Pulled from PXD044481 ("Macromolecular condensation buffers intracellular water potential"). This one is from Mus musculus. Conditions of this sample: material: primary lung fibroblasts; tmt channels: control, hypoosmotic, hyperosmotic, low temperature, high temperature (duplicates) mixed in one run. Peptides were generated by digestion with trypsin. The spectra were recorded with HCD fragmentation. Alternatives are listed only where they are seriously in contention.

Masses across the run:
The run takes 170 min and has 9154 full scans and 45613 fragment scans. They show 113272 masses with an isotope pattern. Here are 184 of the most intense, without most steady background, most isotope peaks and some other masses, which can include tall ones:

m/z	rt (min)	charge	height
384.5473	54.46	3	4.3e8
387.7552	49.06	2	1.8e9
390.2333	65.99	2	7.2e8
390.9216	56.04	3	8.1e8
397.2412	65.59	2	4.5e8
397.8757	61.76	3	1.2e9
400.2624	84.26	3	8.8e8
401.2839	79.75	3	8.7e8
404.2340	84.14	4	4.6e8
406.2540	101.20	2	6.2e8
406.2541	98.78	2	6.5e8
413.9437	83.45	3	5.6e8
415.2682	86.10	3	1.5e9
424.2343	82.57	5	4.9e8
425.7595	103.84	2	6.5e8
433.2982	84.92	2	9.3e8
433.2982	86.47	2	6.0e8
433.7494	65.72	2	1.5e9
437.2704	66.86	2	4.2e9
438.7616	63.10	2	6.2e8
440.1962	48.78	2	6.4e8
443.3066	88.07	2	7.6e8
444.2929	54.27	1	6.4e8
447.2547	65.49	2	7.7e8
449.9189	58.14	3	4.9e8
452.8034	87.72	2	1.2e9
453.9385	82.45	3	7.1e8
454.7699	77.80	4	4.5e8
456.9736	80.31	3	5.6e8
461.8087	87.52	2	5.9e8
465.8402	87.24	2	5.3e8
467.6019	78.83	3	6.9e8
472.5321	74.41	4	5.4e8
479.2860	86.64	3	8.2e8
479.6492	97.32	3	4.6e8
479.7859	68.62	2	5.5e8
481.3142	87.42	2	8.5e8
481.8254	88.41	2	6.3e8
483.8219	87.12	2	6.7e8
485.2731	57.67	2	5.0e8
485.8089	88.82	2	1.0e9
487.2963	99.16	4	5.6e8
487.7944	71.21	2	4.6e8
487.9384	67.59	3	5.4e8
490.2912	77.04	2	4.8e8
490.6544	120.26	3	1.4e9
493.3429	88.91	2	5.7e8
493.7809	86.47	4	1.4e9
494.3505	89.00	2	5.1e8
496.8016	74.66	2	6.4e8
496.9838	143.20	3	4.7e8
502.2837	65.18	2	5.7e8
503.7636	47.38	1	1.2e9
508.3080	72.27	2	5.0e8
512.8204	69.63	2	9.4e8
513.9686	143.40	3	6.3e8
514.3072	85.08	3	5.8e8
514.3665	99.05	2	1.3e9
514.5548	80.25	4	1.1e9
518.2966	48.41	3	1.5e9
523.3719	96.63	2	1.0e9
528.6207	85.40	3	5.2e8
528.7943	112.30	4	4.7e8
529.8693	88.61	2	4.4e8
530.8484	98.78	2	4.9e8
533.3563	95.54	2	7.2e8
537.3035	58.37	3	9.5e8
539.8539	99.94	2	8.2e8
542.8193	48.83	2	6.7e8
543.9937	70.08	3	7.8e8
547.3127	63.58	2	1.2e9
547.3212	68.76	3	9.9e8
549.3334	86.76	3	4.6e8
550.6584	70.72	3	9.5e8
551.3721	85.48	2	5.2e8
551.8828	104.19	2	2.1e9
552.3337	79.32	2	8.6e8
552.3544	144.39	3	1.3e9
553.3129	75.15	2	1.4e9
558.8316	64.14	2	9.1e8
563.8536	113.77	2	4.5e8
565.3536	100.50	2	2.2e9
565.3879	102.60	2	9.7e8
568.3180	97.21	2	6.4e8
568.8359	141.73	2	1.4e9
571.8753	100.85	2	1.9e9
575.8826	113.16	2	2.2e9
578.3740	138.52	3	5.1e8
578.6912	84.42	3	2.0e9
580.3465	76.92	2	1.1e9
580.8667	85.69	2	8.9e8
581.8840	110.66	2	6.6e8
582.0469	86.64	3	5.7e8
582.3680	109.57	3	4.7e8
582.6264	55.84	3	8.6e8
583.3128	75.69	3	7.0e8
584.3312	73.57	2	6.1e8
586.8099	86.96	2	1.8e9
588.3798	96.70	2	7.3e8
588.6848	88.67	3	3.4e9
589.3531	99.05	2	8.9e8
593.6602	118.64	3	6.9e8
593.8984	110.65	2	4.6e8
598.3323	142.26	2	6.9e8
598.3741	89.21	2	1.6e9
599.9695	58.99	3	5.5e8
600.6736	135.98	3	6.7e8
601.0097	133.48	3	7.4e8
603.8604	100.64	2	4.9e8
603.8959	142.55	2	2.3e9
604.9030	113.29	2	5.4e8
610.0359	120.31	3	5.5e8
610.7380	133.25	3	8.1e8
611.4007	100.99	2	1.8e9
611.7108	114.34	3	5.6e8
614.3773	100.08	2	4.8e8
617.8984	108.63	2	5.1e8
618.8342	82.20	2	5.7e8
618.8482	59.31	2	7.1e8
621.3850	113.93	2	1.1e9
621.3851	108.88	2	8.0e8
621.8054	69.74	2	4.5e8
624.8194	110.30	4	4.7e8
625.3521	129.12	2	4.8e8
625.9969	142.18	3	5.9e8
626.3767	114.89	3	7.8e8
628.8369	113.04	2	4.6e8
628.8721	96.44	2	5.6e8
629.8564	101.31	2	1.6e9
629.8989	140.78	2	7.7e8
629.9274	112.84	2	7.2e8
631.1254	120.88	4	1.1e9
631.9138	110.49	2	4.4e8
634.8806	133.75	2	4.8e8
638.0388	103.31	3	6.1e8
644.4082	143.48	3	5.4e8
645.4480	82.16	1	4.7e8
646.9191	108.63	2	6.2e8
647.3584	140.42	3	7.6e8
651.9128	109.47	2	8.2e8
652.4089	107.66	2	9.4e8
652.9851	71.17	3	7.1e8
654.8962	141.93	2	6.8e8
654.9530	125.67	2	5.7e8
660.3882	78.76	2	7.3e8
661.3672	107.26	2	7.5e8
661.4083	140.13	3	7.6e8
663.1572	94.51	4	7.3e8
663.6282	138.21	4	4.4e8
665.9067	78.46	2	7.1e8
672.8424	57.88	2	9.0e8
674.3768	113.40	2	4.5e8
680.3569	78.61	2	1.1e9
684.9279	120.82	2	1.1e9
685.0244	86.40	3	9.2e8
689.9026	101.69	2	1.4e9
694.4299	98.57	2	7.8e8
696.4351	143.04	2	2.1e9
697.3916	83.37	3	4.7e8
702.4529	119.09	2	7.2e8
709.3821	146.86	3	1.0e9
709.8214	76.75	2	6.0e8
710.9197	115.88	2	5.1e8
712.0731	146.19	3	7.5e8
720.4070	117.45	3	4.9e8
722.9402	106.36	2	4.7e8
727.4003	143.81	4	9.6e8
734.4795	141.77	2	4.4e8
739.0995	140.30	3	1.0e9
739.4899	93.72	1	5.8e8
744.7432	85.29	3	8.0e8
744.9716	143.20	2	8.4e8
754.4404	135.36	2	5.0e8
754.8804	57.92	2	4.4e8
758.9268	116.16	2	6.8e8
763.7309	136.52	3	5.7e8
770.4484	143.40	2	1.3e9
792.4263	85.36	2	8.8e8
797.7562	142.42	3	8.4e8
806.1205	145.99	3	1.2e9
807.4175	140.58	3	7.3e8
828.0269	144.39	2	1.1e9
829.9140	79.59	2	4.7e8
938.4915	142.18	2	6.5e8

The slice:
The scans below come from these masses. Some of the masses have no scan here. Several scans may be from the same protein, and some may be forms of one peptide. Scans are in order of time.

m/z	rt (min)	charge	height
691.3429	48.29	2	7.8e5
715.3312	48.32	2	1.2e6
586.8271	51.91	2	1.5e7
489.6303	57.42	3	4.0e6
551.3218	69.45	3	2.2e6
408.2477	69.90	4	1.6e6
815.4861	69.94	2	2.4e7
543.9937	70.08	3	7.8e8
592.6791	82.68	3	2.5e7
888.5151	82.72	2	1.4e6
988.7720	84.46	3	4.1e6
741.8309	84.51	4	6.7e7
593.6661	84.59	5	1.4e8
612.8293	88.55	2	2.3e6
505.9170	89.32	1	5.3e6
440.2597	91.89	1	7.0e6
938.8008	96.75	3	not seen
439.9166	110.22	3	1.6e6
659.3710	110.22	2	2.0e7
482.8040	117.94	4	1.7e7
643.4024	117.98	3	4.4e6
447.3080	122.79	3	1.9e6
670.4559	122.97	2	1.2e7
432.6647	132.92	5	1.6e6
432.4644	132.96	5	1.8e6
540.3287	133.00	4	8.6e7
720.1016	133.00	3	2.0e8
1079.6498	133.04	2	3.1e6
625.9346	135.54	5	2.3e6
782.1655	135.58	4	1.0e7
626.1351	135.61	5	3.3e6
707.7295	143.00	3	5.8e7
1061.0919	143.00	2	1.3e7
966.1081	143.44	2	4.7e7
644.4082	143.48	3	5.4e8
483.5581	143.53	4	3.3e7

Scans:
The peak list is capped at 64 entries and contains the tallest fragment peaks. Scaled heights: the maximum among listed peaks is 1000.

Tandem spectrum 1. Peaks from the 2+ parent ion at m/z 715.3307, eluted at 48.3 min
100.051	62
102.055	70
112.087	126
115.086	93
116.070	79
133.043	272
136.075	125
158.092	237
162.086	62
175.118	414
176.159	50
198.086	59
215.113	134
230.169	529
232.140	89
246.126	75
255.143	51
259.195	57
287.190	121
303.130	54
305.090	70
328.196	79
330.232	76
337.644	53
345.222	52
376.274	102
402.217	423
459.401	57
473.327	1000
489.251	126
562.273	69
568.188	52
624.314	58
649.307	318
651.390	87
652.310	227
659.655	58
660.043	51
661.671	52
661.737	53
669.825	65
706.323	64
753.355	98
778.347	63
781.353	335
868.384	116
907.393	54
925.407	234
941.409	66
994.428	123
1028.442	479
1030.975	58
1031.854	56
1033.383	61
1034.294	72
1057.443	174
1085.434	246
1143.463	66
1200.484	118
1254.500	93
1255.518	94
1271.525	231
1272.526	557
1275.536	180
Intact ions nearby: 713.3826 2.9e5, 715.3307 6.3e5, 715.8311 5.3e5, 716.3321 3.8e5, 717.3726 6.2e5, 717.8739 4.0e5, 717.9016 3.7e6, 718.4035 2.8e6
Peptide: [TMT6plex]-GDSYESGC[Carbamidomethyl]LGR
Match confidence: 99%
Competing matches: none
From: Transmembrane protein 50B (Tmem50b, Q9D1X9)
Explained peaks:
  175.118 y1 +R
  232.140 y2 +G
  345.222 y3 +L
  562.273 y5 +GC[Carbamidomethyl]
  649.307 y6 +S
  778.347 y7 +E
  941.409 y8 +Y
  1028.442 y9 +S
  1143.463 y10 +D
  287.190 b1 +[TMT6plex]-G
  402.217 b2 +D
  489.251 b3 +S
  652.310 b4 +Y
  781.353 b5 +E
  868.384 b6 +S
  925.407 b7 +G
  1085.434 b8 +C[Carbamidomethyl]
  158.092 y1-NH3
  215.113 y2-NH3
  328.196 y3-NH3
  907.393 b7-H2O
  259.195 a1
  624.314 a4
  753.355 a5
  1057.443 a8
  706.323 precursor-H2O^2+
  305.090 int SGC[Carbamidomethyl]
  102.055 imm E
  112.087 imm R-NH3
  133.043 imm C(cam)
  136.075 imm Y
  230.169 whole tag

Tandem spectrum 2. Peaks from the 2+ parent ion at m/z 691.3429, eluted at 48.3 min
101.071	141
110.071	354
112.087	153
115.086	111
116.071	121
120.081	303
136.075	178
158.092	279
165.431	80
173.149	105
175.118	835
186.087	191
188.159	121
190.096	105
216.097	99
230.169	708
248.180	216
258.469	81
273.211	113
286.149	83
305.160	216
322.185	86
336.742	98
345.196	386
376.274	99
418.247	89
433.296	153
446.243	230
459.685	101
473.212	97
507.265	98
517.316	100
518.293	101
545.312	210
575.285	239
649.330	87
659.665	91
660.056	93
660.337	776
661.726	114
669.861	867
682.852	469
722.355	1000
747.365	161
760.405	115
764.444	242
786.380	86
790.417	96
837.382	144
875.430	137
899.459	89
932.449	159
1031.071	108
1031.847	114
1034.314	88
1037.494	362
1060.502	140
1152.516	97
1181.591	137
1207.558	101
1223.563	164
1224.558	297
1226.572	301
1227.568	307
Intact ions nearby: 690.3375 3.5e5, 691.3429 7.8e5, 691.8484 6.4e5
Peptide: [TMT6plex]-DTVDSQGQFR
Match confidence: 90%
Competing matches: none
From: Dynein axonemal assembly factor 5 (Dnaaf5, B9EJR8)
Explained peaks:
  175.118 y1 +R
  322.185 y2 +F
  507.265 y4 +GQ
  722.355 y6 +SQ
  837.382 y7 +D
  1037.494 y9 +TV
  345.196 b1 +[TMT6plex]-D
  446.243 b2 +T
  545.312 b3 +V
  660.337 b4 +D
  747.365 b5 +S
  875.430 b6 +Q
  932.449 b7 +G
  1060.502 b8 +Q
  158.092 y1-NH3
  305.160 y2-NH3
  418.247 a2
  517.316 a3
  186.087 int QG
  216.097 int SQ
  101.071 imm Q
  112.087 imm R-NH3
  120.081 imm F
  230.169 whole tag

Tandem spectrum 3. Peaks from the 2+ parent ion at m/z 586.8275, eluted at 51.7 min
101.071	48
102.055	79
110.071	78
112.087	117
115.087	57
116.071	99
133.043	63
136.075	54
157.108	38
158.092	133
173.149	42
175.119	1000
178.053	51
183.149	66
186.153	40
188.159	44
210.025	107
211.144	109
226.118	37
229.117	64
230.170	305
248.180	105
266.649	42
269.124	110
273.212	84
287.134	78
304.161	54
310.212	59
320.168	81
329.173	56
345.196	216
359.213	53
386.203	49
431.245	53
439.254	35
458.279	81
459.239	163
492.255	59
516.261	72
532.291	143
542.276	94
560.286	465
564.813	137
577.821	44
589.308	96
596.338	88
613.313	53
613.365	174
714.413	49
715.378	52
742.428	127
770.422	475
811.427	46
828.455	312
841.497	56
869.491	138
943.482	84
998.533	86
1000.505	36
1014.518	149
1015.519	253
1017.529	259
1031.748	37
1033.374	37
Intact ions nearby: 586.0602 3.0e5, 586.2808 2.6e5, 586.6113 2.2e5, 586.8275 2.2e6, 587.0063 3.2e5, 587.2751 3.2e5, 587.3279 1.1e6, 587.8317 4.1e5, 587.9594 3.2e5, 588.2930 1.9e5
Peptide: [TMT6plex]-DNTPLVER
Match confidence: 99%
Competing matches: none
From: Signal recognition particle subunit SRP68 (Srp68, Q8BMA6)
Explained peaks:
  175.119 y1 +R
  304.161 y2 +E
  613.365 y5 +PLV
  714.413 y6 +T
  828.455 y7 +N
  345.196 b1 +[TMT6plex]-D
  459.239 b2 +N
  560.286 b3 +T
  770.422 b5 +PL
  869.491 b6 +V
  998.533 b7 +E
  157.108 y1-H2O
  158.092 y1-NH3
  287.134 y2-NH3
  386.203 y3-NH3
  596.338 y5-NH3
  811.427 y7-NH3
  542.276 b3-H2O
  431.245 a2
  532.291 a3
  742.428 a5
  841.497 a6
  577.821 precursor-H2O^2+
  183.149 int PL-CO
  211.144 int PL
  229.117 int VE
  310.212 int PLV
  439.254 int PLVE
  102.055 imm E
  112.087 imm R-NH3
  230.170 whole tag

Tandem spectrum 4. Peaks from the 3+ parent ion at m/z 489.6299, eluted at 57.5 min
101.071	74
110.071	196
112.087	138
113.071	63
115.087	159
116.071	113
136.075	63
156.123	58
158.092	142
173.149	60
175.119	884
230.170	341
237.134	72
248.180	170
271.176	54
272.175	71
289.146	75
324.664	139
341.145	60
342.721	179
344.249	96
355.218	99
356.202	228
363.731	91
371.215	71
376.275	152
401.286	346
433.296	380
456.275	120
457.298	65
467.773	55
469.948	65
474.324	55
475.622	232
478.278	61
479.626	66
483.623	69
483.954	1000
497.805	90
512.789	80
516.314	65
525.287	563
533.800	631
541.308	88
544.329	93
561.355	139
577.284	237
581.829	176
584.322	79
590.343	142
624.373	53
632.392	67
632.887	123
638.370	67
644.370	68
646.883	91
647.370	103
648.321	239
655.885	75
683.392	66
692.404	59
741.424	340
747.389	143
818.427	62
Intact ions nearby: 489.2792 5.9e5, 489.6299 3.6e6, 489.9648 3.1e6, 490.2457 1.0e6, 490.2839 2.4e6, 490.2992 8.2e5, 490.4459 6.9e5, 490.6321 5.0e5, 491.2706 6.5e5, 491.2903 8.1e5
Peptide: [TMT6plex]-RSPRPQDLIR
Match confidence: 99%
Competing matches: none
From: Signal recognition particle subunit SRP68 (Srp68, Q8BMA6)
Explained peaks:
  175.119 y1 +R
  401.286 y3 +LI
  516.314 y4 +D
  644.370 y5 +Q
  741.424 y6 +P
  371.215 y6^2+
  541.308 y9^2+ +SPR
  363.731 b4^2+
  533.800 b7^2+ +PQD
  590.343 b8^2+ +L
  646.883 b9^2+ +I
  158.092 y1-NH3
  271.176 y2-NH3
  456.275 b2-NH3
  355.218 b4-NH3^2+
  467.773 b6-NH3^2+
  525.287 b7-NH3^2+
  581.829 b8-NH3^2+
  638.370 b9-NH3^2+
  483.623 precursor-H2O^3+
  483.954 precursor-NH3^3+
  341.145 int PQD
  101.071 imm Q
  112.087 imm R-NH3
  230.170 whole tag

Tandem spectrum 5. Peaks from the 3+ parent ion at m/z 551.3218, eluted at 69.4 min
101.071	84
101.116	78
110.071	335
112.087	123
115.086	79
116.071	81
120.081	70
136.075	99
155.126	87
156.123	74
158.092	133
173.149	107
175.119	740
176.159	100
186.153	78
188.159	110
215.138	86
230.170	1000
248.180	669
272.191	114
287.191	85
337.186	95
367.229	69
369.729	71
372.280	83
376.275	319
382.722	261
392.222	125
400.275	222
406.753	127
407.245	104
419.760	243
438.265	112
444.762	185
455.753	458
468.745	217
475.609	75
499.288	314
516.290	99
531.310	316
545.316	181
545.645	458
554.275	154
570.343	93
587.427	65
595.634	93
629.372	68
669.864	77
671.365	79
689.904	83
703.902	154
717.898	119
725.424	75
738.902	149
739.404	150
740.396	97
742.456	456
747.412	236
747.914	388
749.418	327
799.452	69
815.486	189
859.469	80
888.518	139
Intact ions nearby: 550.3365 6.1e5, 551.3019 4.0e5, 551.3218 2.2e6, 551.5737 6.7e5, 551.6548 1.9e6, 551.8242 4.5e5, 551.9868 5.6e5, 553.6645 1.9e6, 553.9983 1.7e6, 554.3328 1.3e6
Peptide: [TMT6plex]-K[TMT6plex]EGDLLAAQAR plus a sodium ion in place of a proton (+21.982 Da), site not determined
Match confidence: 90%
Competing matches: none
From: Prelamin-A/C (Lmna, P48678)
Explained peaks:
  175.119 y1 +R
  516.290 y5
  629.372 y6 +L
  742.456 y7 +L
  468.745 y9^2+ +GD[Cation:Na]
  587.427 b1 +[TMT6plex]-K[TMT6plex]
  455.753 b4^2+ +EGD[Cation:Na]
  703.902 b9^2+
  158.092 y1-NH3
  725.424 y7-NH3
  545.316 precursor-H2O^3+
  545.645 precursor-NH3^3+
  101.071 imm Q
  112.087 imm R-NH3
  230.170 whole tag

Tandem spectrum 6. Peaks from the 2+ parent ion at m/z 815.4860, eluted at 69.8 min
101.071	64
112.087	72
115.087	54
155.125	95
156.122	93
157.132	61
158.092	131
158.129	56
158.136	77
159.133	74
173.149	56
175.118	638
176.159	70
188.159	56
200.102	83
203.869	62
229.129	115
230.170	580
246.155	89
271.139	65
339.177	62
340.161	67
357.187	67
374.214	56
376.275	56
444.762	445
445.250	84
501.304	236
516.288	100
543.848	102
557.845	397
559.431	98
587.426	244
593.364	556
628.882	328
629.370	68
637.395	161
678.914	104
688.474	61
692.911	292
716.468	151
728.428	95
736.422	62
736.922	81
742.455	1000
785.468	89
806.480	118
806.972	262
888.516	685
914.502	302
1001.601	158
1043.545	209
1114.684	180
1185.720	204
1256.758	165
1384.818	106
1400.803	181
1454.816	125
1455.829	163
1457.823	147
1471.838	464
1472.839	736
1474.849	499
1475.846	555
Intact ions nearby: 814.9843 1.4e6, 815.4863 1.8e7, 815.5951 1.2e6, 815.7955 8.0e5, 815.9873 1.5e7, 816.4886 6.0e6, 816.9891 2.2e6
Relative to scan 5, the neutral mass is about 21.99 Da lighter. Shared peaks include scan 5's b1, y1, y5, y6 and y7. Shifted by that mass, divided by the ion's charge: scan 5's b9^2+ to 692.911.
Peptide: [TMT6plex]-K[TMT6plex]EGDLLAAQAR
Match confidence: 99%
Competing matches: none
From: Prelamin-A/C (Lmna, P48678)
Explained peaks:
  175.118 y1 +R
  246.155 y2 +A
  374.214 y3 +Q
  445.250 y4 +A
  516.288 y5 +A
  629.370 y6 +L
  742.455 y7 +L
  914.502 y9 +GD
  1043.545 y10 +E
  587.426 b1 +[TMT6plex]-K[TMT6plex]
  716.468 b2 +E
  888.516 b4 +GD
  1001.601 b5 +L
  501.304 b5^2+
  1114.684 b6 +L
  557.845 b6^2+
  1185.720 b7 +A
  593.364 b7^2+
  1256.758 b8 +A
  628.882 b8^2+
  1384.818 b9 +Q
  692.911 b9^2+
  728.428 b10^2+ +A
  158.092 y1-NH3
  229.129 y2-NH3
  357.187 y3-NH3
  559.431 a1
  688.474 a2
  806.480 precursor-H2O^2+
  806.972 precursor-NH3^2+
  200.102 int AQ
  271.139 int AAQ
  101.071 imm Q
  112.087 imm R-NH3
  230.170 whole tag

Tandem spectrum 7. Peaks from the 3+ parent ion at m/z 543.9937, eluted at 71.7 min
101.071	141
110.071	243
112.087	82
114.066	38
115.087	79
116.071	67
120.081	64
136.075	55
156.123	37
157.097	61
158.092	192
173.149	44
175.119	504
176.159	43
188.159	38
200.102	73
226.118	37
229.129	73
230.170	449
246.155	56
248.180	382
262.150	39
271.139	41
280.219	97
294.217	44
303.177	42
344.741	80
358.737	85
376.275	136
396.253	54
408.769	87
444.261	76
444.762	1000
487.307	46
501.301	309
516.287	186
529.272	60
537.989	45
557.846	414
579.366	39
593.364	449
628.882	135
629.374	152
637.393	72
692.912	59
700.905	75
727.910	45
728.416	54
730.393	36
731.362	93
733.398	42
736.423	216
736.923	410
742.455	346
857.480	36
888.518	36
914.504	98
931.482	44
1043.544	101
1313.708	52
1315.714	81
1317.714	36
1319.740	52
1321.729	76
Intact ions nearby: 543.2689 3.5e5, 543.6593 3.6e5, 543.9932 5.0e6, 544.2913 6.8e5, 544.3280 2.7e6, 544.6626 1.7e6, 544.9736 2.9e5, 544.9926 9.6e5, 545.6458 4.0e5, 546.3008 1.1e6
The same neutral mass as scan 6, in a different charge state, but 2 min later. The peaks in common include scan 6's b9^2+, y1, y2, y5, y6, y7, y9 and y10.
Peptide: [TMT6plex]-K[TMT6plex]EGDLLAAQAR
Match confidence: 99%
Competing matches: none
From: Prelamin-A/C (Lmna, P48678)
Explained peaks:
  175.119 y1 +R
  246.155 y2 +A
  516.287 y5 +AAQ
  629.374 y6 +L
  742.455 y7 +L
  857.480 y8 +D
  914.504 y9 +G
  1043.544 y10 +E
  294.217 b1^2+ +[TMT6plex]-K[TMT6plex]
  358.737 b2^2+ +E
  888.518 b4 +GD
  444.762 b4^2+
  501.301 b5^2+ +L
  557.846 b6^2+ +L
  593.364 b7^2+ +A
  628.882 b8^2+ +A
  692.912 b9^2+ +Q
  158.092 y1-NH3
  229.129 y2-NH3
  537.989 precursor-H2O^3+
  200.102 int AQ
  271.139 int AAQ
  101.071 imm Q
  112.087 imm R-NH3
  230.170 whole tag

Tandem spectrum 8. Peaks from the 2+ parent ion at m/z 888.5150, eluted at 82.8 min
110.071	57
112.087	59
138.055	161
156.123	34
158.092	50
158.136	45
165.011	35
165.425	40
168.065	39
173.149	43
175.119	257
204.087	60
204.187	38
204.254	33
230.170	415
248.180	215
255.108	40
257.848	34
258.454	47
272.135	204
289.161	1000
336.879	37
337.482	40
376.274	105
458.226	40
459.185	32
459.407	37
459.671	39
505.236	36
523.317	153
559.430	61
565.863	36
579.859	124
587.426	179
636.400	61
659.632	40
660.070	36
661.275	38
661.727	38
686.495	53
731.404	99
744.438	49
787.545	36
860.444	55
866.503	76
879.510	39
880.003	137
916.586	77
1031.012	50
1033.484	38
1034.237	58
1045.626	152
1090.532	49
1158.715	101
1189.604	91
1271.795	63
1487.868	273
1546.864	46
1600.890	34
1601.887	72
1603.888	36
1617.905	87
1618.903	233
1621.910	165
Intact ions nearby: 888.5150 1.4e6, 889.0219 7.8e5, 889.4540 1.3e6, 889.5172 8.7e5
Peptide: [TMT6plex]-K[TMT6plex]VTEELLTDNR
Match confidence: 99%
Competing matches: none
From: Signal recognition particle subunit SRP68 (Srp68, Q8BMA6)
Explained peaks:
  175.119 y1 +R
  289.161 y2 +N
  505.236 y4 +TD
  731.404 y6 +LL
  860.444 y7 +E
  1090.532 y9 +TE
  1189.604 y10 +V
  587.426 b1 +[TMT6plex]-K[TMT6plex]
  686.495 b2 +V
  787.545 b3 +T
  916.586 b4 +E
  1045.626 b5 +E
  523.317 b5^2+
  1158.715 b6 +L
  579.859 b6^2+
  1271.795 b7 +L
  636.400 b7^2+
  1487.868 b9 +TD
  744.438 b9^2+
  158.092 y1-NH3
  272.135 y2-NH3
  559.430 a1
  879.510 precursor-H2O^2+
  880.003 precursor-NH3^2+
  112.087 imm R-NH3
  230.170 whole tag

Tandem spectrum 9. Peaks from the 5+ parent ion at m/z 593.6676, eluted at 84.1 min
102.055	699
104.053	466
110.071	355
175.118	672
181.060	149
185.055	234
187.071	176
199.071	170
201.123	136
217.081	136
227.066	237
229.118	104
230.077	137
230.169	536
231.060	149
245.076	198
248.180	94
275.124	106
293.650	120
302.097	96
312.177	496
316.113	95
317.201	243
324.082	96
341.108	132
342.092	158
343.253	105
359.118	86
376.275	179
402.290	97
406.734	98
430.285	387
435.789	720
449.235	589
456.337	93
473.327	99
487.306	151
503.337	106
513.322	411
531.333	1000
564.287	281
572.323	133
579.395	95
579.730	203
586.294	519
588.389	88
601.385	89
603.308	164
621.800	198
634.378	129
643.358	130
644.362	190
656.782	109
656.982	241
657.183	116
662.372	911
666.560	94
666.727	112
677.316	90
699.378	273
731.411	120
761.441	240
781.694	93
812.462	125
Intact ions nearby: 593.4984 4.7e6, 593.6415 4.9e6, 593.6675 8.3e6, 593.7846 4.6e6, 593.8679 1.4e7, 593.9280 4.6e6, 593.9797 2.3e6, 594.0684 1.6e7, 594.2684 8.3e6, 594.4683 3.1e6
Peptide: [TMT6plex]-SLTMVEDNEDDDEDGEELLHHHR
Match confidence: 99%
Competing matches: none
From: Prelamin-A/C (Lmna, P48678)
Explained peaks:
  175.118 y1 +R
  312.177 y2 +H
  449.235 y3 +H
  586.294 y4 +H
  293.650 y4^2+
  699.378 y5 +L
  812.462 y6 +L
  406.734 y6^2+
  564.287 y9^2+ +GEE
  621.800 y10^2+ +D
  317.201 b1 +[TMT6plex]-S
  430.285 b2 +L
  531.333 b3 +T
  662.372 b4 +M
  761.441 b5 +V
  677.316 y11-H2O^2+
  513.322 b3-H2O
  644.362 b4-H2O
  402.290 a2
  503.337 a3
  634.378 a4
  187.071 int GE
  201.123 int VE-CO
  217.081 int ED-CO
  227.066 int ED-H2O
  229.118 int VE
  230.077 int DN
  231.060 int DD
  245.076 int ED
  275.124 int HH
  302.097 int EDG
  316.113 int GEE
  341.108 int EDN-H2O
  359.118 int EDN
  102.055 imm E
  104.053 imm M
  110.071 imm H
  230.169 whole tag

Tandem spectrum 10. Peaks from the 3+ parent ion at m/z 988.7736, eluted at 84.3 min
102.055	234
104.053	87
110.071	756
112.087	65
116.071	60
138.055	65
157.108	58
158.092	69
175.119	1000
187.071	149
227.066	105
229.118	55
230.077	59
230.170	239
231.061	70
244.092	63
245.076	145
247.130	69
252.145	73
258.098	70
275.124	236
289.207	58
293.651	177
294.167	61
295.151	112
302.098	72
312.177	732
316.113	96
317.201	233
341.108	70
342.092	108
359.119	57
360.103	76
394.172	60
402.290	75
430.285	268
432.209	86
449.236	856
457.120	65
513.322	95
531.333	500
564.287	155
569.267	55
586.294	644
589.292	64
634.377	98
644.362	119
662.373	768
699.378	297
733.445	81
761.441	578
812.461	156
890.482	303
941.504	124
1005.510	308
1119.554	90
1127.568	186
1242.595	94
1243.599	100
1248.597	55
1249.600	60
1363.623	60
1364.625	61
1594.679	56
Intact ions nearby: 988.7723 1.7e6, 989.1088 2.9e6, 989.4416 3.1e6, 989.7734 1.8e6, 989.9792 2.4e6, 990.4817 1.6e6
The same neutral mass as scan 9, in a different charge state and at about the same time. Recurring here: that scan's y1, y2, y3, y4, y4^2+, y5, y6 and y9^2+.
Peptide: [TMT6plex]-SLTMVEDNEDDDEDGEELLHHHR
Match confidence: 99%
Competing matches: none
From: Prelamin-A/C (Lmna, P48678)
Explained peaks:
  175.119 y1 +R
  312.177 y2 +H
  449.236 y3 +H
  586.294 y4 +H
  293.651 y4^2+
  699.378 y5 +L
  812.461 y6 +L
  941.504 y7 +E
  1127.568 y9 +GE
  564.287 y9^2+
  1242.595 y10 +D
  317.201 b1 +[TMT6plex]-S
  430.285 b2 +L
  531.333 b3 +T
  662.373 b4 +M
  761.441 b5 +V
  890.482 b6 +E
  1005.510 b7 +D
  1119.554 b8 +N
  1248.597 b9 +E
  1363.623 b10 +D
  157.108 y1-H2O
  158.092 y1-NH3
  294.167 y2-H2O
  295.151 y2-NH3
  432.209 y3-NH3
  569.267 y4-NH3
  513.322 b3-H2O
  644.362 b4-H2O
  289.207 a1
  402.290 a2
  634.377 a4
  733.445 a5
  187.071 int GE
  227.066 int ED-H2O
  229.118 int VE
  230.077 int DN
  231.061 int DD
  244.092 int NE
  245.076 int ED
  247.130 int HH-CO
  275.124 int HH
  302.098 int EDG
  316.113 int GEE
  341.108 int EDN-H2O
  342.092 int EDD-H2O
  359.119 int EDN
  360.103 int EDD
  102.055 imm E
  104.053 imm M
  110.071 imm H
  112.087 imm R-NH3
  230.170 whole tag
  1243.599 y10 iso1
  1249.600 b9 iso1
  1364.625 b10 iso1

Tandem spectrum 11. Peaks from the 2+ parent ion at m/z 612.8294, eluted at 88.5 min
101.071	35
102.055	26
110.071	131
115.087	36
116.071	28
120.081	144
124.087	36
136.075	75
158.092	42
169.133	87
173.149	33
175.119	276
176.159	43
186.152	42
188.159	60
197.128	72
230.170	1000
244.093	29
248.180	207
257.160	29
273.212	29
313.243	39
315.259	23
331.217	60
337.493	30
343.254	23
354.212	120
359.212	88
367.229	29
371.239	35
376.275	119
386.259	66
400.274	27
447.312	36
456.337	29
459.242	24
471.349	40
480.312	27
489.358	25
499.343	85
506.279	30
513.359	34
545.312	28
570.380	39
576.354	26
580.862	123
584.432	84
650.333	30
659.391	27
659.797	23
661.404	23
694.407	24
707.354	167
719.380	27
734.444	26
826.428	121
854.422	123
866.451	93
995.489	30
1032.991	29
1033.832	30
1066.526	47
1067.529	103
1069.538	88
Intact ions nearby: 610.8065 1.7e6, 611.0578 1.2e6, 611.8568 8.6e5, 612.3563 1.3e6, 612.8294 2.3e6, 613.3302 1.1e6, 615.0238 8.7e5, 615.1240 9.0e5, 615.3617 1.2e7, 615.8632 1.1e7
Peptide: [TMT6plex]-EFGSGFPVR
Match confidence: 99%
Competing matches: none
From: Lysine-specific demethylase 5B (Kdm5b, Q80Y84)
Explained peaks:
  175.119 y1 +R
  371.239 y3 +PV
  719.380 y7
  866.451 y8 +F
  359.212 b1 +[TMT6plex]-E
  506.279 b2 +F
  650.333 b4 +GS
  707.354 b5 +G
  854.422 b6 +F
  158.092 y1-NH3
  257.160 y2-NH3
  354.212 y3-NH3
  331.217 a1
  826.428 a6
  102.055 imm E
  120.081 imm F
  230.170 whole tag

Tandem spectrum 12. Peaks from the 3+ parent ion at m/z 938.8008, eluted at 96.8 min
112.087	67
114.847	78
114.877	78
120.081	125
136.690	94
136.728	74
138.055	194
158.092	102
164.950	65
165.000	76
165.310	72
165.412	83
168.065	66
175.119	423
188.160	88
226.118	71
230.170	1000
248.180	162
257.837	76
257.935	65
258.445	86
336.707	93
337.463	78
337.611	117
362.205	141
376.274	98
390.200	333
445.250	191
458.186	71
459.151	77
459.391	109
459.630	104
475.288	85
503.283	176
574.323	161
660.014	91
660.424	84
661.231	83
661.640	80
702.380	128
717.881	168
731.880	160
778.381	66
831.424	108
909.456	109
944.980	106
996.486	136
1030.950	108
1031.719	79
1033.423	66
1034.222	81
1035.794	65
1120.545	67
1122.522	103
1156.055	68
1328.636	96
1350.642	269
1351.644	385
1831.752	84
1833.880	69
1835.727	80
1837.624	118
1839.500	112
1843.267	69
Peptide: [TMT6plex]-C[Carbamidomethyl]LAQEC[Carbamidomethyl]NK[TMT6plex]PQEAFGFEQAAR selected as M+2
Match confidence: 95%
Competing matches: [TMT6plex]-C[Carbamidomethyl]LAQEC[Carbamidomethyl]NK[TMT6plex]PQ[Deamidated]EAFGFEQAAR selected as M+1 (prob. 5%)
From: Lysine-specific demethylase 5B (Kdm5b, Q80Y84)
Explained peaks (best match):
  175.119 y1 +R
  445.250 y4 +QAA
  778.381 y7 +GFE
  996.486 y9 +AF
  1350.642 y12 +PQE
  390.200 b1 +[TMT6plex]-C[Carbamidomethyl]
  503.283 b2 +L
  574.323 b3 +A
  702.380 b4 +Q
  831.424 b5 +E
  731.880 b8^2+ +C[Carbamidomethyl]NK[TMT6plex]
  158.092 y1-NH3
  362.205 a1
  475.288 a2
  112.087 imm R-NH3
  120.081 imm F
  230.170 whole tag
  1351.644 y12 iso1

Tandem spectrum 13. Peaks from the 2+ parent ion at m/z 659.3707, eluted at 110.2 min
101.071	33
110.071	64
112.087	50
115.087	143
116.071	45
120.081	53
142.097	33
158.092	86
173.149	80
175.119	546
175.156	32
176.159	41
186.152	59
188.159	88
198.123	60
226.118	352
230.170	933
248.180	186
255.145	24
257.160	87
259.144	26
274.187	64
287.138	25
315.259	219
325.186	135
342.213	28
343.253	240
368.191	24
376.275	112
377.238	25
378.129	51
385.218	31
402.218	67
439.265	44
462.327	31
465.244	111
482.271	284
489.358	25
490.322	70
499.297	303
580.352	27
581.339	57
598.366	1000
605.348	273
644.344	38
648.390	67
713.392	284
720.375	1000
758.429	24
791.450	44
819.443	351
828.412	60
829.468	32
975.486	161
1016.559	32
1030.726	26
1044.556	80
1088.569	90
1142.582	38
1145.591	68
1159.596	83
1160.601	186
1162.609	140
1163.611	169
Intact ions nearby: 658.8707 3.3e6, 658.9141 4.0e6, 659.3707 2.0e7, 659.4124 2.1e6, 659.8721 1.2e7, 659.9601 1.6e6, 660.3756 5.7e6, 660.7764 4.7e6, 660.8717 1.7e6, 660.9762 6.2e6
Peptide: [TMT6plex]-LFDDVPQVR
Match confidence: 99%
Competing matches: none
From: Dynein axonemal assembly factor 5 (Dnaaf5, B9EJR8)
Explained peaks:
  175.119 y1 +R
  274.187 y2 +V
  499.297 y4 +PQ
  598.366 y5 +V
  713.392 y6 +D
  828.412 y7 +D
  975.486 y8 +F
  343.253 b1 +[TMT6plex]-L
  490.322 b2 +F
  605.348 b3 +D
  720.375 b4 +D
  819.443 b5 +V
  1044.556 b7 +PQ
  158.092 y1-NH3
  257.160 y2-NH3
  385.218 y3-NH3
  482.271 y4-NH3
  581.339 y5-NH3
  315.259 a1
  462.327 a2
  791.450 a5
  1016.559 a7
  198.123 int PQ-CO
  226.118 int PQ
  325.186 int VPQ
  378.129 int FDD
  101.071 imm Q
  112.087 imm R-NH3
  120.081 imm F
  230.170 whole tag

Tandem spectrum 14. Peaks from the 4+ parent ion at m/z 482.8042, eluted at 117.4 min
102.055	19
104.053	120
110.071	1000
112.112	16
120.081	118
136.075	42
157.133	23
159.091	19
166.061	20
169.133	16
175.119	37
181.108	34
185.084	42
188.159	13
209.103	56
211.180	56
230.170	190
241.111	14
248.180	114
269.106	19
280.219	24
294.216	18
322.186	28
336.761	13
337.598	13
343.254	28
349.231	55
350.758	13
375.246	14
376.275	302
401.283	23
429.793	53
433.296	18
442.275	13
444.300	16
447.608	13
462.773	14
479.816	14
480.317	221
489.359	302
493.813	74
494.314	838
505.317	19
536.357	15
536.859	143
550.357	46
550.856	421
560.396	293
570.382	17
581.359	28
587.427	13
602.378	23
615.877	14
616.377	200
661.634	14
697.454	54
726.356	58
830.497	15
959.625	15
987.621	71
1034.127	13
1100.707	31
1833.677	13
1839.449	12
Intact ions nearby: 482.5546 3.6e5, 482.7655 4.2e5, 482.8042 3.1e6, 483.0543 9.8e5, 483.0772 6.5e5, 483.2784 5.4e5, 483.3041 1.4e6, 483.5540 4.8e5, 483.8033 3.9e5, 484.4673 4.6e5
Peptide: [TMT6plex]-K[TMT6plex]ITGEIMHALK[TMT6plex]
Match confidence: 99%
Competing matches: none
From: PDZ and LIM domain protein 7 (Pdlim7, Q3TJD7)
Explained peaks:
  376.275 y1 +K[TMT6plex]
  489.359 y2 +L
  560.396 y3 +A
  697.454 y4 +H
  349.231 y4^2+
  587.427 b1 +[TMT6plex]-K[TMT6plex]
  294.216 b1^2+
  350.758 b2^2+ +I
  401.283 b3^2+ +T
  429.793 b4^2+ +G
  987.621 b5 +E
  494.314 b5^2+
  1100.707 b6 +I
  550.856 b6^2+
  616.377 b7^2+ +M
  959.625 a5
  181.108 int HA-CO
  209.103 int HA
  241.111 int MH-CO
  269.106 int MH
  322.186 int HAL
  102.055 imm E
  104.053 imm M
  110.071 imm H
  230.170 whole tag

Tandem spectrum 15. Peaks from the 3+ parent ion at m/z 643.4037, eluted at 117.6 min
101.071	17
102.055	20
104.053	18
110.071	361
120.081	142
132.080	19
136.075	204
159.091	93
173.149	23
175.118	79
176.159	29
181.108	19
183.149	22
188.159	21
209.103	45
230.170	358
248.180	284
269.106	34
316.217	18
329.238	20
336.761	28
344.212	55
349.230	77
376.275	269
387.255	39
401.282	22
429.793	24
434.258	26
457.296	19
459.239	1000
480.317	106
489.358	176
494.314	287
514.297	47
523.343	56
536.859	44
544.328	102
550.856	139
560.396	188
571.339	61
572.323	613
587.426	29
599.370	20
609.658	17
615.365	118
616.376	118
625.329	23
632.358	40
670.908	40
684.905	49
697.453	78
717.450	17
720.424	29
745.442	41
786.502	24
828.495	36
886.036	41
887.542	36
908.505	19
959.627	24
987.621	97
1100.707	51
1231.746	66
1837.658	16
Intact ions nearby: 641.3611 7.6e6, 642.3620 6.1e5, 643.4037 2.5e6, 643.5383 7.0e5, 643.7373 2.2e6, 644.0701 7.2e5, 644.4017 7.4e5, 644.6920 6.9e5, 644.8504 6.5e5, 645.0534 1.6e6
The same neutral mass as scan 14, in a different charge state and at about the same time. Recurring here: that scan's b6, b6^2+, b7^2+, y1, y2, y3, y4 and y4^2+.
Peptide: [TMT6plex]-K[TMT6plex]ITGEIMHALK[TMT6plex]
Match confidence: 99%
Competing matches: none
From: PDZ and LIM domain protein 7 (Pdlim7, Q3TJD7)
Explained peaks:
  376.275 y1 +K[TMT6plex]
  489.358 y2 +L
  560.396 y3 +A
  697.453 y4 +H
  349.230 y4^2+
  828.495 y5 +M
  587.426 b1 +[TMT6plex]-K[TMT6plex]
  401.282 b3^2+ +IT
  429.793 b4^2+ +G
  987.621 b5 +E
  494.314 b5^2+
  1100.707 b6 +I
  550.856 b6^2+
  1231.746 b7 +M
  616.376 b7^2+
  684.905 b8^2+ +H
  720.424 b9^2+ +A
  959.627 a5
  102.055 imm E
  104.053 imm M
  110.071 imm H
  230.170 whole tag

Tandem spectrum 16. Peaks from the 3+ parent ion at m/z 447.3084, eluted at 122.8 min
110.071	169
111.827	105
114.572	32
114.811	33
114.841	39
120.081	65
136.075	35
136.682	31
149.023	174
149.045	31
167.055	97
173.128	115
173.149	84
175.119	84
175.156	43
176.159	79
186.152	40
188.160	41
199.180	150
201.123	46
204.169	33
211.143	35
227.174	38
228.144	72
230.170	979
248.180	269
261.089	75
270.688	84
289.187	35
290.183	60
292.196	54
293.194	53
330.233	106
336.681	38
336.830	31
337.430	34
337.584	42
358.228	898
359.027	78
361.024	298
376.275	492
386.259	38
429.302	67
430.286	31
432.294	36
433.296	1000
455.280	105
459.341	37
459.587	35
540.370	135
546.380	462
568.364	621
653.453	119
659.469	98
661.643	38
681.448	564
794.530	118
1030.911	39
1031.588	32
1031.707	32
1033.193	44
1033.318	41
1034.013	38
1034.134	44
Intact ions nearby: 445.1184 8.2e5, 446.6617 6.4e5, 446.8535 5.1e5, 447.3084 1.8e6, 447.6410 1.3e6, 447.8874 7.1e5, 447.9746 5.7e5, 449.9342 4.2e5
Peptide: [TMT6plex]-QPLLIIGK[TMT6plex]
Match confidence: 99%
Competing matches: none
From: 2-hydroxyacyl-CoA lyase 1 (Hacl1, Q9QXE0)
Explained peaks:
  376.275 y1 +K[TMT6plex]
  433.296 y2 +G
  546.380 y3 +I
  659.469 y4 +I
  330.233 y4^2+
  358.228 b1 +[TMT6plex]-Q
  455.280 b2 +P
  568.364 b3 +L
  681.448 b4 +L
  794.530 b5 +I
  540.370 a3
  653.453 a4
  199.180 int LL-CO
  211.143 int PL
  227.174 int LL
  230.170 whole tag

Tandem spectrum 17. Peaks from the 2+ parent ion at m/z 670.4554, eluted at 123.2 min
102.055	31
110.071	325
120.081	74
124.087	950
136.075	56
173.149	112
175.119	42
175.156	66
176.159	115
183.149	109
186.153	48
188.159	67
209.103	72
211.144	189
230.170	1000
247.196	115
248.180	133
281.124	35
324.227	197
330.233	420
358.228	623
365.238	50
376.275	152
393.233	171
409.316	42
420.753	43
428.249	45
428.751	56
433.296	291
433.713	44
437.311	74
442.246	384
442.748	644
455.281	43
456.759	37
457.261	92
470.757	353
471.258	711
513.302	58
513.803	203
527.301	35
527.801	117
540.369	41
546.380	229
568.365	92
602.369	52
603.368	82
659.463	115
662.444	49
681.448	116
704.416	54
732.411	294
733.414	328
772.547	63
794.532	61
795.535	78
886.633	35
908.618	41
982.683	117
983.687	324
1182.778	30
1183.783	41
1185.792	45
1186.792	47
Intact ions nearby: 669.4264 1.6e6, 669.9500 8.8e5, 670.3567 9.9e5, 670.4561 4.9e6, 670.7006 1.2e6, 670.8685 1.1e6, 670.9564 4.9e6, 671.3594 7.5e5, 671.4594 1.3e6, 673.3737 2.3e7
Same neutral mass as scan 16, in a different charge state and at about the same time. Shared peaks include scan 16's b3, b4, b5, y1, y2, y3, y4 and y4^2+.
Peptide: [TMT6plex]-QPLLIIGK[TMT6plex]
Match confidence: 99%
Competing matches: none
From: 2-hydroxyacyl-CoA lyase 1 (Hacl1, Q9QXE0)
Explained peaks:
  376.275 y1 +K[TMT6plex]
  433.296 y2 +G
  546.380 y3 +I
  659.463 y4 +I
  330.233 y4^2+
  772.547 y5 +L
  982.683 y7 +PL
  358.228 b1 +[TMT6plex]-Q
  455.281 b2 +P
  568.365 b3 +L
  681.448 b4 +L
  794.532 b5 +I
  540.369 a3
  324.227 int PLL
  437.311 int PLLI
  230.170 whole tag

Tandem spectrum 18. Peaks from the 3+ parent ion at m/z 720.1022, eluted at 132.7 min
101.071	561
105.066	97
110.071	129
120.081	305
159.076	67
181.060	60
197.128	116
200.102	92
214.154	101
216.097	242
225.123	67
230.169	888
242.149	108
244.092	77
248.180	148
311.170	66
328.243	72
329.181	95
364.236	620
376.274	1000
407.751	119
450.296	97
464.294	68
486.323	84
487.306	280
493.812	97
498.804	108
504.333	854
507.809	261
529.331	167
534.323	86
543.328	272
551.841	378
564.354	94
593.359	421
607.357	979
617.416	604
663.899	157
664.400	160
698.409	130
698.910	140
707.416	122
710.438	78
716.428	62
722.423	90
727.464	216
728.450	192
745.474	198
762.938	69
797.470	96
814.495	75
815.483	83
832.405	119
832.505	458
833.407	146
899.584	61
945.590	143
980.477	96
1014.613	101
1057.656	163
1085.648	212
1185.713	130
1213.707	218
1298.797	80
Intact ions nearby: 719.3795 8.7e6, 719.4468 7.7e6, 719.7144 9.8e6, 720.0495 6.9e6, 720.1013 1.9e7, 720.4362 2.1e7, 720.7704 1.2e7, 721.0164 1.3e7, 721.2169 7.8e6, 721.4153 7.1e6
Peptide: [TMT6plex]-IRIDSLSAQLSQLQK[TMT6plex]
Match confidence: 99%
Competing matches: none
From: Prelamin-A/C (Lmna, P48678)
Explained peaks:
  376.274 y1 +K[TMT6plex]
  504.333 y2 +Q
  617.416 y3 +L
  745.474 y4 +Q
  832.505 y5 +S
  945.590 y6 +L
  727.464 b4
  364.236 b4^2+
  814.495 b5 +S
  407.751 b5^2+
  464.294 b6^2+ +L
  1014.613 b7 +S
  507.809 b7^2+
  1085.648 b8 +A
  543.328 b8^2+
  1213.707 b9 +Q
  607.357 b9^2+
  663.899 b10^2+ +L
  707.416 b11^2+ +S
  486.323 y2-H2O
  487.306 y2-NH3
  728.450 y4-NH3
  815.483 y5-NH3
  710.438 b4-NH3
  797.470 b5-NH3
  498.804 b7-H2O^2+
  534.323 b8-H2O^2+
  698.409 b11-H2O^2+
  762.938 b12-NH3^2+
  1057.656 a8
  1185.713 a9
  159.076 int SA
  200.102 int AQ
  214.154 int QL-CO
  216.097 int SQ
  242.149 int QL
  311.170 int QLS-H2O
  329.181 int QLS
  101.071 imm Q
  230.169 whole tag
  664.400 b10^2+ iso1
  698.910 b11-H2O^2+ iso1

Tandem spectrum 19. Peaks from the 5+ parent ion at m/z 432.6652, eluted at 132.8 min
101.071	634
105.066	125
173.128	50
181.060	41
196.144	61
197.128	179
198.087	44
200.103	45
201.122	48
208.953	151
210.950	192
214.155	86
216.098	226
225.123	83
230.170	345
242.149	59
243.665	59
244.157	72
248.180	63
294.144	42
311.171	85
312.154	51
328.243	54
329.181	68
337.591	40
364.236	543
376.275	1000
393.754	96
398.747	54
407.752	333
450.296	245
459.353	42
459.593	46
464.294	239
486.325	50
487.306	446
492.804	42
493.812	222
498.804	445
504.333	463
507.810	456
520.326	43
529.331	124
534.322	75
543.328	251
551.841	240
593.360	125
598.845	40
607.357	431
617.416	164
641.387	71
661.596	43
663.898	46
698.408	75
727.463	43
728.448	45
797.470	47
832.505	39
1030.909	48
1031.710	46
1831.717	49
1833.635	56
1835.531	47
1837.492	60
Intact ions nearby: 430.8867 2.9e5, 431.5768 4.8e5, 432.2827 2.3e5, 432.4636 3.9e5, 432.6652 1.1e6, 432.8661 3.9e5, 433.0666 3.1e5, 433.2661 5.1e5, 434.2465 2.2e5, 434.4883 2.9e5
Peptide: [TMT6plex]-IRIDSLSAQLSQLQK[TMT6plex] selected as M+1
Match confidence: 99%
Competing matches: none
From: Prelamin-A/C (Lmna, P48678)
Explained peaks:
  376.275 y1 +K[TMT6plex]
  504.333 y2 +Q
  617.416 y3 +L
  832.505 y5 +SQ
  727.463 b4
  364.236 b4^2+
  407.752 b5^2+ +S
  464.294 b6^2+ +L
  507.810 b7^2+ +S
  543.328 b8^2+ +A
  607.357 b9^2+ +Q
  663.898 b10^2+ +L
  486.325 y2-H2O
  487.306 y2-NH3
  244.157 y2-NH3^2+
  728.448 y4-NH3
  797.470 b5-NH3
  398.747 b5-H2O^2+
  498.804 b7-H2O^2+
  534.322 b8-H2O^2+
  598.845 b9-NH3^2+
  698.408 b11-H2O^2+
  173.128 int SL-CO
  198.087 int SQ-H2O
  200.103 int AQ
  201.122 int SL
  214.155 int QL-CO
  216.098 int SQ
  242.149 int QL
  311.171 int QLS-H2O
  329.181 int QLS
  101.071 imm Q
  230.170 whole tag

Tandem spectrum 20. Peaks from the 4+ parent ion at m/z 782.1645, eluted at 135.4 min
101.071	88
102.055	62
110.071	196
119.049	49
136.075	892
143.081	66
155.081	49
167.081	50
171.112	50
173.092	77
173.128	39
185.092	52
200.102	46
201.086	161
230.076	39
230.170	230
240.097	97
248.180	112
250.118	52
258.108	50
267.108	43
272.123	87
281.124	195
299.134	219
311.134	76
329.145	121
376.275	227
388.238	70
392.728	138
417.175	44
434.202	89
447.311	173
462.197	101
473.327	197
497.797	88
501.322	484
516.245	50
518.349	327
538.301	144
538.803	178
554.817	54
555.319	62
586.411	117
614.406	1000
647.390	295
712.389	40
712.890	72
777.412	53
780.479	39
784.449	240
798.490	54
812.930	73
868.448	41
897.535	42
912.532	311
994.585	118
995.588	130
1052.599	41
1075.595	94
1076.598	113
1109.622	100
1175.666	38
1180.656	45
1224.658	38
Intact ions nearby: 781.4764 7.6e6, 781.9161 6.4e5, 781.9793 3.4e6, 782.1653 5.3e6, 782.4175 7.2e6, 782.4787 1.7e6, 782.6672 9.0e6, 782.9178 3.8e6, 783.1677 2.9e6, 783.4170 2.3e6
Peptide: [TMT6plex]-TGLIPSNYVAEQAESIDNPLHEAAK[TMT6plex]
Match confidence: 99%
Competing matches: none
From: Osteoclast-stimulating factor 1 (Ostf1, Q62422)
Explained peaks:
  376.275 y1 +K[TMT6plex]
  447.311 y2 +A
  518.349 y3 +A
  647.390 y4 +E
  784.449 y5 +H
  392.728 y5^2+
  897.535 y6 +L
  994.585 y7 +P
  497.797 y7^2+
  554.817 y8^2+ +N
  712.389 y11^2+ +SID
  388.238 b2 +[TMT6plex]-TG
  501.322 b3 +L
  614.406 b4 +I
  798.490 b6 +PS
  912.532 b7 +N
  1075.595 b8 +Y
  780.479 b6-H2O
  473.327 a3
  586.411 a4
  143.081 int AA
  167.081 int PS-H2O
  171.112 int GL
  173.092 int AE-CO
  185.092 int PS
  200.102 int QA
  201.086 int AE
  230.076 int DN
  240.097 int EQ-H2O
  258.108 int EQ
  267.108 int HE
  272.123 int EAA
  281.124 int PSN-H2O
  299.134 int PSN
  311.134 int AEQ-H2O
  329.145 int AEQ
  462.197 int PSNY
  101.071 imm Q
  102.055 imm E
  110.071 imm H
  136.075 imm Y
  230.170 whole tag
  555.319 y8^2+ iso1
  995.588 y7 iso1
  1076.598 b8 iso1

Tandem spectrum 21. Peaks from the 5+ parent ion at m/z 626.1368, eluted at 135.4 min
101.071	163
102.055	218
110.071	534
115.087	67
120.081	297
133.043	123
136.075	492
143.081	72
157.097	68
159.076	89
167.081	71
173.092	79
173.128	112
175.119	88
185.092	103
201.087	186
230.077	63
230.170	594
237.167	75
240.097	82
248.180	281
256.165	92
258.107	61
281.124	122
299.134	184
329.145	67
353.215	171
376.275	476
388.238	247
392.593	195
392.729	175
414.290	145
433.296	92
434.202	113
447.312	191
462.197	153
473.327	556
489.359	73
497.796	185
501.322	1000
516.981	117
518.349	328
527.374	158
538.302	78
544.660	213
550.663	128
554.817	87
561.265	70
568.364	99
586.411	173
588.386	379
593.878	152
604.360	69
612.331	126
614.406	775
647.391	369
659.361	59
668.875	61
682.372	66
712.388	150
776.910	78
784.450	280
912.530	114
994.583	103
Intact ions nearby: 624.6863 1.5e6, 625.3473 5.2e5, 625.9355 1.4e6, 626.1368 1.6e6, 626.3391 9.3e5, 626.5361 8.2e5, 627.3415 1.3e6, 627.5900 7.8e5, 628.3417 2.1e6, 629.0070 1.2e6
Peptide: [TMT6plex]-TGLIPSNYVAEQAESIDNPLHEAAK[TMT6plex] selected as M+1
Match confidence: 98%
Competing matches: none
From: Osteoclast-stimulating factor 1 (Ostf1, Q62422)
Explained peaks:
  376.275 y1 +K[TMT6plex]
  447.312 y2 +A
  518.349 y3 +A
  647.391 y4 +E
  784.450 y5 +H
  392.729 y5^2+
  994.583 y7 +PL
  497.796 y7^2+
  554.817 y8^2+ +N
  612.331 y9^2+ +D
  668.875 y10^2+ +I
  712.388 y11^2+ +S
  776.910 y12^2+ +E
  388.238 b2 +[TMT6plex]-TG
  501.322 b3 +L
  614.406 b4 +I
  912.530 b7 +PSN
  473.327 a3
  586.411 a4
  115.087 int AA-CO
  143.081 int AA
  157.097 int PS-CO
  167.081 int PS-H2O
  173.092 int AE-CO
  185.092 int PS
  201.087 int AE
  230.077 int DN
  240.097 int EQ-H2O
  258.107 int EQ
  281.124 int PSN-H2O
  299.134 int PSN
  329.145 int AEQ
  462.197 int PSNY
  561.265 int PSNYV
  101.071 imm Q
  102.055 imm E
  110.071 imm H
  136.075 imm Y
  230.170 whole tag

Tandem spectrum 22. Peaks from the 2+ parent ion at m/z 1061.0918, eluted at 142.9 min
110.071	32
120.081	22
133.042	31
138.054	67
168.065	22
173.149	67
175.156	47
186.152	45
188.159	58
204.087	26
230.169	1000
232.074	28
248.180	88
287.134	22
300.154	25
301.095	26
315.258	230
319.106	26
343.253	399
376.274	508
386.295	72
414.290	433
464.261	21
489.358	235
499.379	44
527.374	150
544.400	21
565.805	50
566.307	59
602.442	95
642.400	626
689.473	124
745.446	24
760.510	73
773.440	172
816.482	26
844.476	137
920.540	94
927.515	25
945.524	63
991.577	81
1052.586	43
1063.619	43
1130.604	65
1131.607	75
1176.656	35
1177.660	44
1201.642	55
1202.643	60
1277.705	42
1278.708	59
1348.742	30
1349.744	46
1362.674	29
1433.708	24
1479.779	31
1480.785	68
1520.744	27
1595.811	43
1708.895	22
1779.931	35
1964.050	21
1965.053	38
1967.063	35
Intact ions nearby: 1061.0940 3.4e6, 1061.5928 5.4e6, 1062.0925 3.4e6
Peptide: [TMT6plex]-LALDMATNAAC[Carbamidomethyl]ASLLK[TMT6plex]
Match confidence: 99%
Competing matches: none
From: Osteoclast-stimulating factor 1 (Ostf1, Q62422)
Explained peaks:
  376.274 y1 +K[TMT6plex]
  489.358 y2 +L
  602.442 y3 +L
  689.473 y4 +S
  760.510 y5 +A
  920.540 y6 +C[Carbamidomethyl]
  991.577 y7 +A
  1176.656 y9 +NA
  1277.705 y10 +T
  1348.742 y11 +A
  1479.779 y12 +M
  343.253 b1 +[TMT6plex]-L
  414.290 b2 +A
  527.374 b3 +L
  642.400 b4 +D
  773.440 b5 +M
  844.476 b6 +A
  945.524 b7 +T
  1130.604 b9 +NA
  1201.642 b10 +A
  927.515 b7-H2O
  315.258 a1
  386.295 a2
  499.379 a3
  745.446 a5
  816.482 a6
  1052.586 precursor-NH3^2+
  232.074 int AC[Carbamidomethyl]
  287.134 int ATN
  300.154 int ALD
  301.095 int C[Carbamidomethyl]AS-H2O
  319.106 int C[Carbamidomethyl]AS
  133.042 imm C(cam)
  230.169 whole tag
  1131.607 b9 iso1
  1177.660 y9 iso1
  1202.643 b10 iso1
  1278.708 y10 iso1
  1349.744 y11 iso1

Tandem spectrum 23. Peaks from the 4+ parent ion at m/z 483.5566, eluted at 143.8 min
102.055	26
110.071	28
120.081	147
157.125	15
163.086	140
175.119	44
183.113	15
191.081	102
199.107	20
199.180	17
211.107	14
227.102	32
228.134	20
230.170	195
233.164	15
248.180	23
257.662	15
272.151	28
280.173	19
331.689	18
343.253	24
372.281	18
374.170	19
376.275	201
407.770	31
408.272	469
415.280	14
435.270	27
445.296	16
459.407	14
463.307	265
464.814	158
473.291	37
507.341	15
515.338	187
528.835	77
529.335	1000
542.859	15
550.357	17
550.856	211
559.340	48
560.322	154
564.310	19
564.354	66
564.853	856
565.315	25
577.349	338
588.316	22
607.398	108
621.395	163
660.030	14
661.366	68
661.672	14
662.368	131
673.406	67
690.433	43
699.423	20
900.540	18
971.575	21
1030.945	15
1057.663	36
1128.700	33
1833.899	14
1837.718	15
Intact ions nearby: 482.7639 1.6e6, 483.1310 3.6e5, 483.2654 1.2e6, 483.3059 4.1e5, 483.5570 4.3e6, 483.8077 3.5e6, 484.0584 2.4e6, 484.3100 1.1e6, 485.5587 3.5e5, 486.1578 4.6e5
Peptide: [TMT6plex]-LK[TMT6plex]DLEALLNSK[TMT6plex]
Match confidence: 99%
Competing matches: none
From: Prelamin-A/C (Lmna, P48678)
Explained peaks:
  376.275 y1 +K[TMT6plex]
  463.307 y2 +S
  577.349 y3 +N
  690.433 y4 +L
  343.253 b1 +[TMT6plex]-L
  408.272 b3^2+ +K[TMT6plex]D
  464.814 b4^2+ +L
  1057.663 b5 +E
  529.335 b5^2+
  1128.700 b6 +A
  564.853 b6^2+
  621.395 b7^2+ +L
  445.296 y2-H2O
  559.340 y3-H2O
  560.322 y3-NH3
  280.173 y3-H2O^2+
  673.406 y4-NH3
  228.134 int LN
  473.291 int K[TMT6plex]D
  102.055 imm E
  230.170 whole tag

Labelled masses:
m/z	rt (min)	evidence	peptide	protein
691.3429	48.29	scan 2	[TMT6plex]-DTVDSQGQFR	Dnaaf5
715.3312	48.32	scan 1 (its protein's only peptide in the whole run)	[TMT6plex]-GDSYESGC[Carbamidomethyl]LGR	Tmem50b (rests on one peptide)
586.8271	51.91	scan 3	[TMT6plex]-DNTPLVER	Srp68
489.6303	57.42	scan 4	[TMT6plex]-RSPRPQDLIR	Srp68
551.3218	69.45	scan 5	[TMT6plex]-K[TMT6plex]EGDLLAAQAR and a sodium ion in place of a proton (+21.982 Da), position not fixed by the fragments	Lmna
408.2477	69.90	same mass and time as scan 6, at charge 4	[TMT6plex]-K[TMT6plex]EGDLLAAQAR	Lmna
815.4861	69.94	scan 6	[TMT6plex]-K[TMT6plex]EGDLLAAQAR	Lmna
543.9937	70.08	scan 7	[TMT6plex]-K[TMT6plex]EGDLLAAQAR	Lmna
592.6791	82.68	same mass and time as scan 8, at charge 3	[TMT6plex]-K[TMT6plex]VTEELLTDNR	Srp68
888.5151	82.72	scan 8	[TMT6plex]-K[TMT6plex]VTEELLTDNR	Srp68
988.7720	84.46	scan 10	[TMT6plex]-SLTMVEDNEDDDEDGEELLHHHR	Lmna
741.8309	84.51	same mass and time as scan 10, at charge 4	[TMT6plex]-SLTMVEDNEDDDEDGEELLHHHR	Lmna
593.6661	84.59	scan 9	[TMT6plex]-SLTMVEDNEDDDEDGEELLHHHR	Lmna
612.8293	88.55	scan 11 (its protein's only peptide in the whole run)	[TMT6plex]-EFGSGFPVR	Kdm5b (rests on one peptide)
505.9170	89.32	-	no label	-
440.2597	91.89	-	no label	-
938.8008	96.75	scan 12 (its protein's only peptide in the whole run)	[TMT6plex]-C[Carbamidomethyl]LAQEC[Carbamidomethyl]NK[TMT6plex]PQEAFGFEQAAR selected as M+2	Kdm5b (rests on one peptide)
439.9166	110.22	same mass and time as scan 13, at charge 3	[TMT6plex]-LFDDVPQVR	Dnaaf5
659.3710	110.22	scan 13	[TMT6plex]-LFDDVPQVR	Dnaaf5
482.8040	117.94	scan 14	[TMT6plex]-K[TMT6plex]ITGEIMHALK[TMT6plex]	Pdlim7
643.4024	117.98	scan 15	[TMT6plex]-K[TMT6plex]ITGEIMHALK[TMT6plex]	Pdlim7
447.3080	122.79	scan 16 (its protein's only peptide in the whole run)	[TMT6plex]-QPLLIIGK[TMT6plex]	Hacl1 (rests on one peptide)
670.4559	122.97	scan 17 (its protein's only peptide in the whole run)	[TMT6plex]-QPLLIIGK[TMT6plex]	Hacl1 (rests on one peptide)
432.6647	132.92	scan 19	[TMT6plex]-IRIDSLSAQLSQLQK[TMT6plex] selected as M+1	Lmna
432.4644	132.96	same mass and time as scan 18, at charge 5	[TMT6plex]-IRIDSLSAQLSQLQK[TMT6plex]	Lmna
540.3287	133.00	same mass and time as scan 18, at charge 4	[TMT6plex]-IRIDSLSAQLSQLQK[TMT6plex]	Lmna
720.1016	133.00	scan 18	[TMT6plex]-IRIDSLSAQLSQLQK[TMT6plex]	Lmna
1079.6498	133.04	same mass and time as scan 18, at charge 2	[TMT6plex]-IRIDSLSAQLSQLQK[TMT6plex]	Lmna
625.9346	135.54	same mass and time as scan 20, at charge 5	[TMT6plex]-TGLIPSNYVAEQAESIDNPLHEAAK[TMT6plex]	Ostf1
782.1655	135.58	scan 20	[TMT6plex]-TGLIPSNYVAEQAESIDNPLHEAAK[TMT6plex]	Ostf1
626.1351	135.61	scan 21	[TMT6plex]-TGLIPSNYVAEQAESIDNPLHEAAK[TMT6plex] selected as M+1	Ostf1
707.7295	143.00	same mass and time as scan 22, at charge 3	[TMT6plex]-LALDMATNAAC[Carbamidomethyl]ASLLK[TMT6plex]	Ostf1
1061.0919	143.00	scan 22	[TMT6plex]-LALDMATNAAC[Carbamidomethyl]ASLLK[TMT6plex]	Ostf1
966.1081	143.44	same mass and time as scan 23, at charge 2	[TMT6plex]-LK[TMT6plex]DLEALLNSK[TMT6plex]	Lmna
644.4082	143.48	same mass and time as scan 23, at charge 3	[TMT6plex]-LK[TMT6plex]DLEALLNSK[TMT6plex]	Lmna
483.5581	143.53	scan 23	[TMT6plex]-LK[TMT6plex]DLEALLNSK[TMT6plex]	Lmna

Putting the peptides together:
- Scans 2 and 13: 2 peptides of Dynein axonemal assembly factor 5 (Dnaaf5, B9EJR8). These scans cover residues 252-260 and 636-645 of its 853 residues.
- Scans 3, 4 and 8: 3 peptides of Signal recognition particle subunit SRP68 (Srp68, Q8BMA6). These scans cover residues 111-121, 416-425 and 548-555 of its 625 residues.
- Scans 5, 6, 7, 9, 10, 18, 19 and 23: 4 peptides of Prelamin-A/C (Lmna, P48678). These scans cover residues 123-144, 297-311 and 546-568 of its 665 residues.
- Scans 11 and 12: 2 peptides of Lysine-specific demethylase 5B (Kdm5b, Q80Y84). These scans cover residues 356-375 and 433-441 of its 1544 residues.
- Scans 20, 21 and 22: 2 peptides of Osteoclast-stimulating factor 1 (Ostf1, Q62422). These scans cover residues 58-82 and 175-190 of its 215 residues.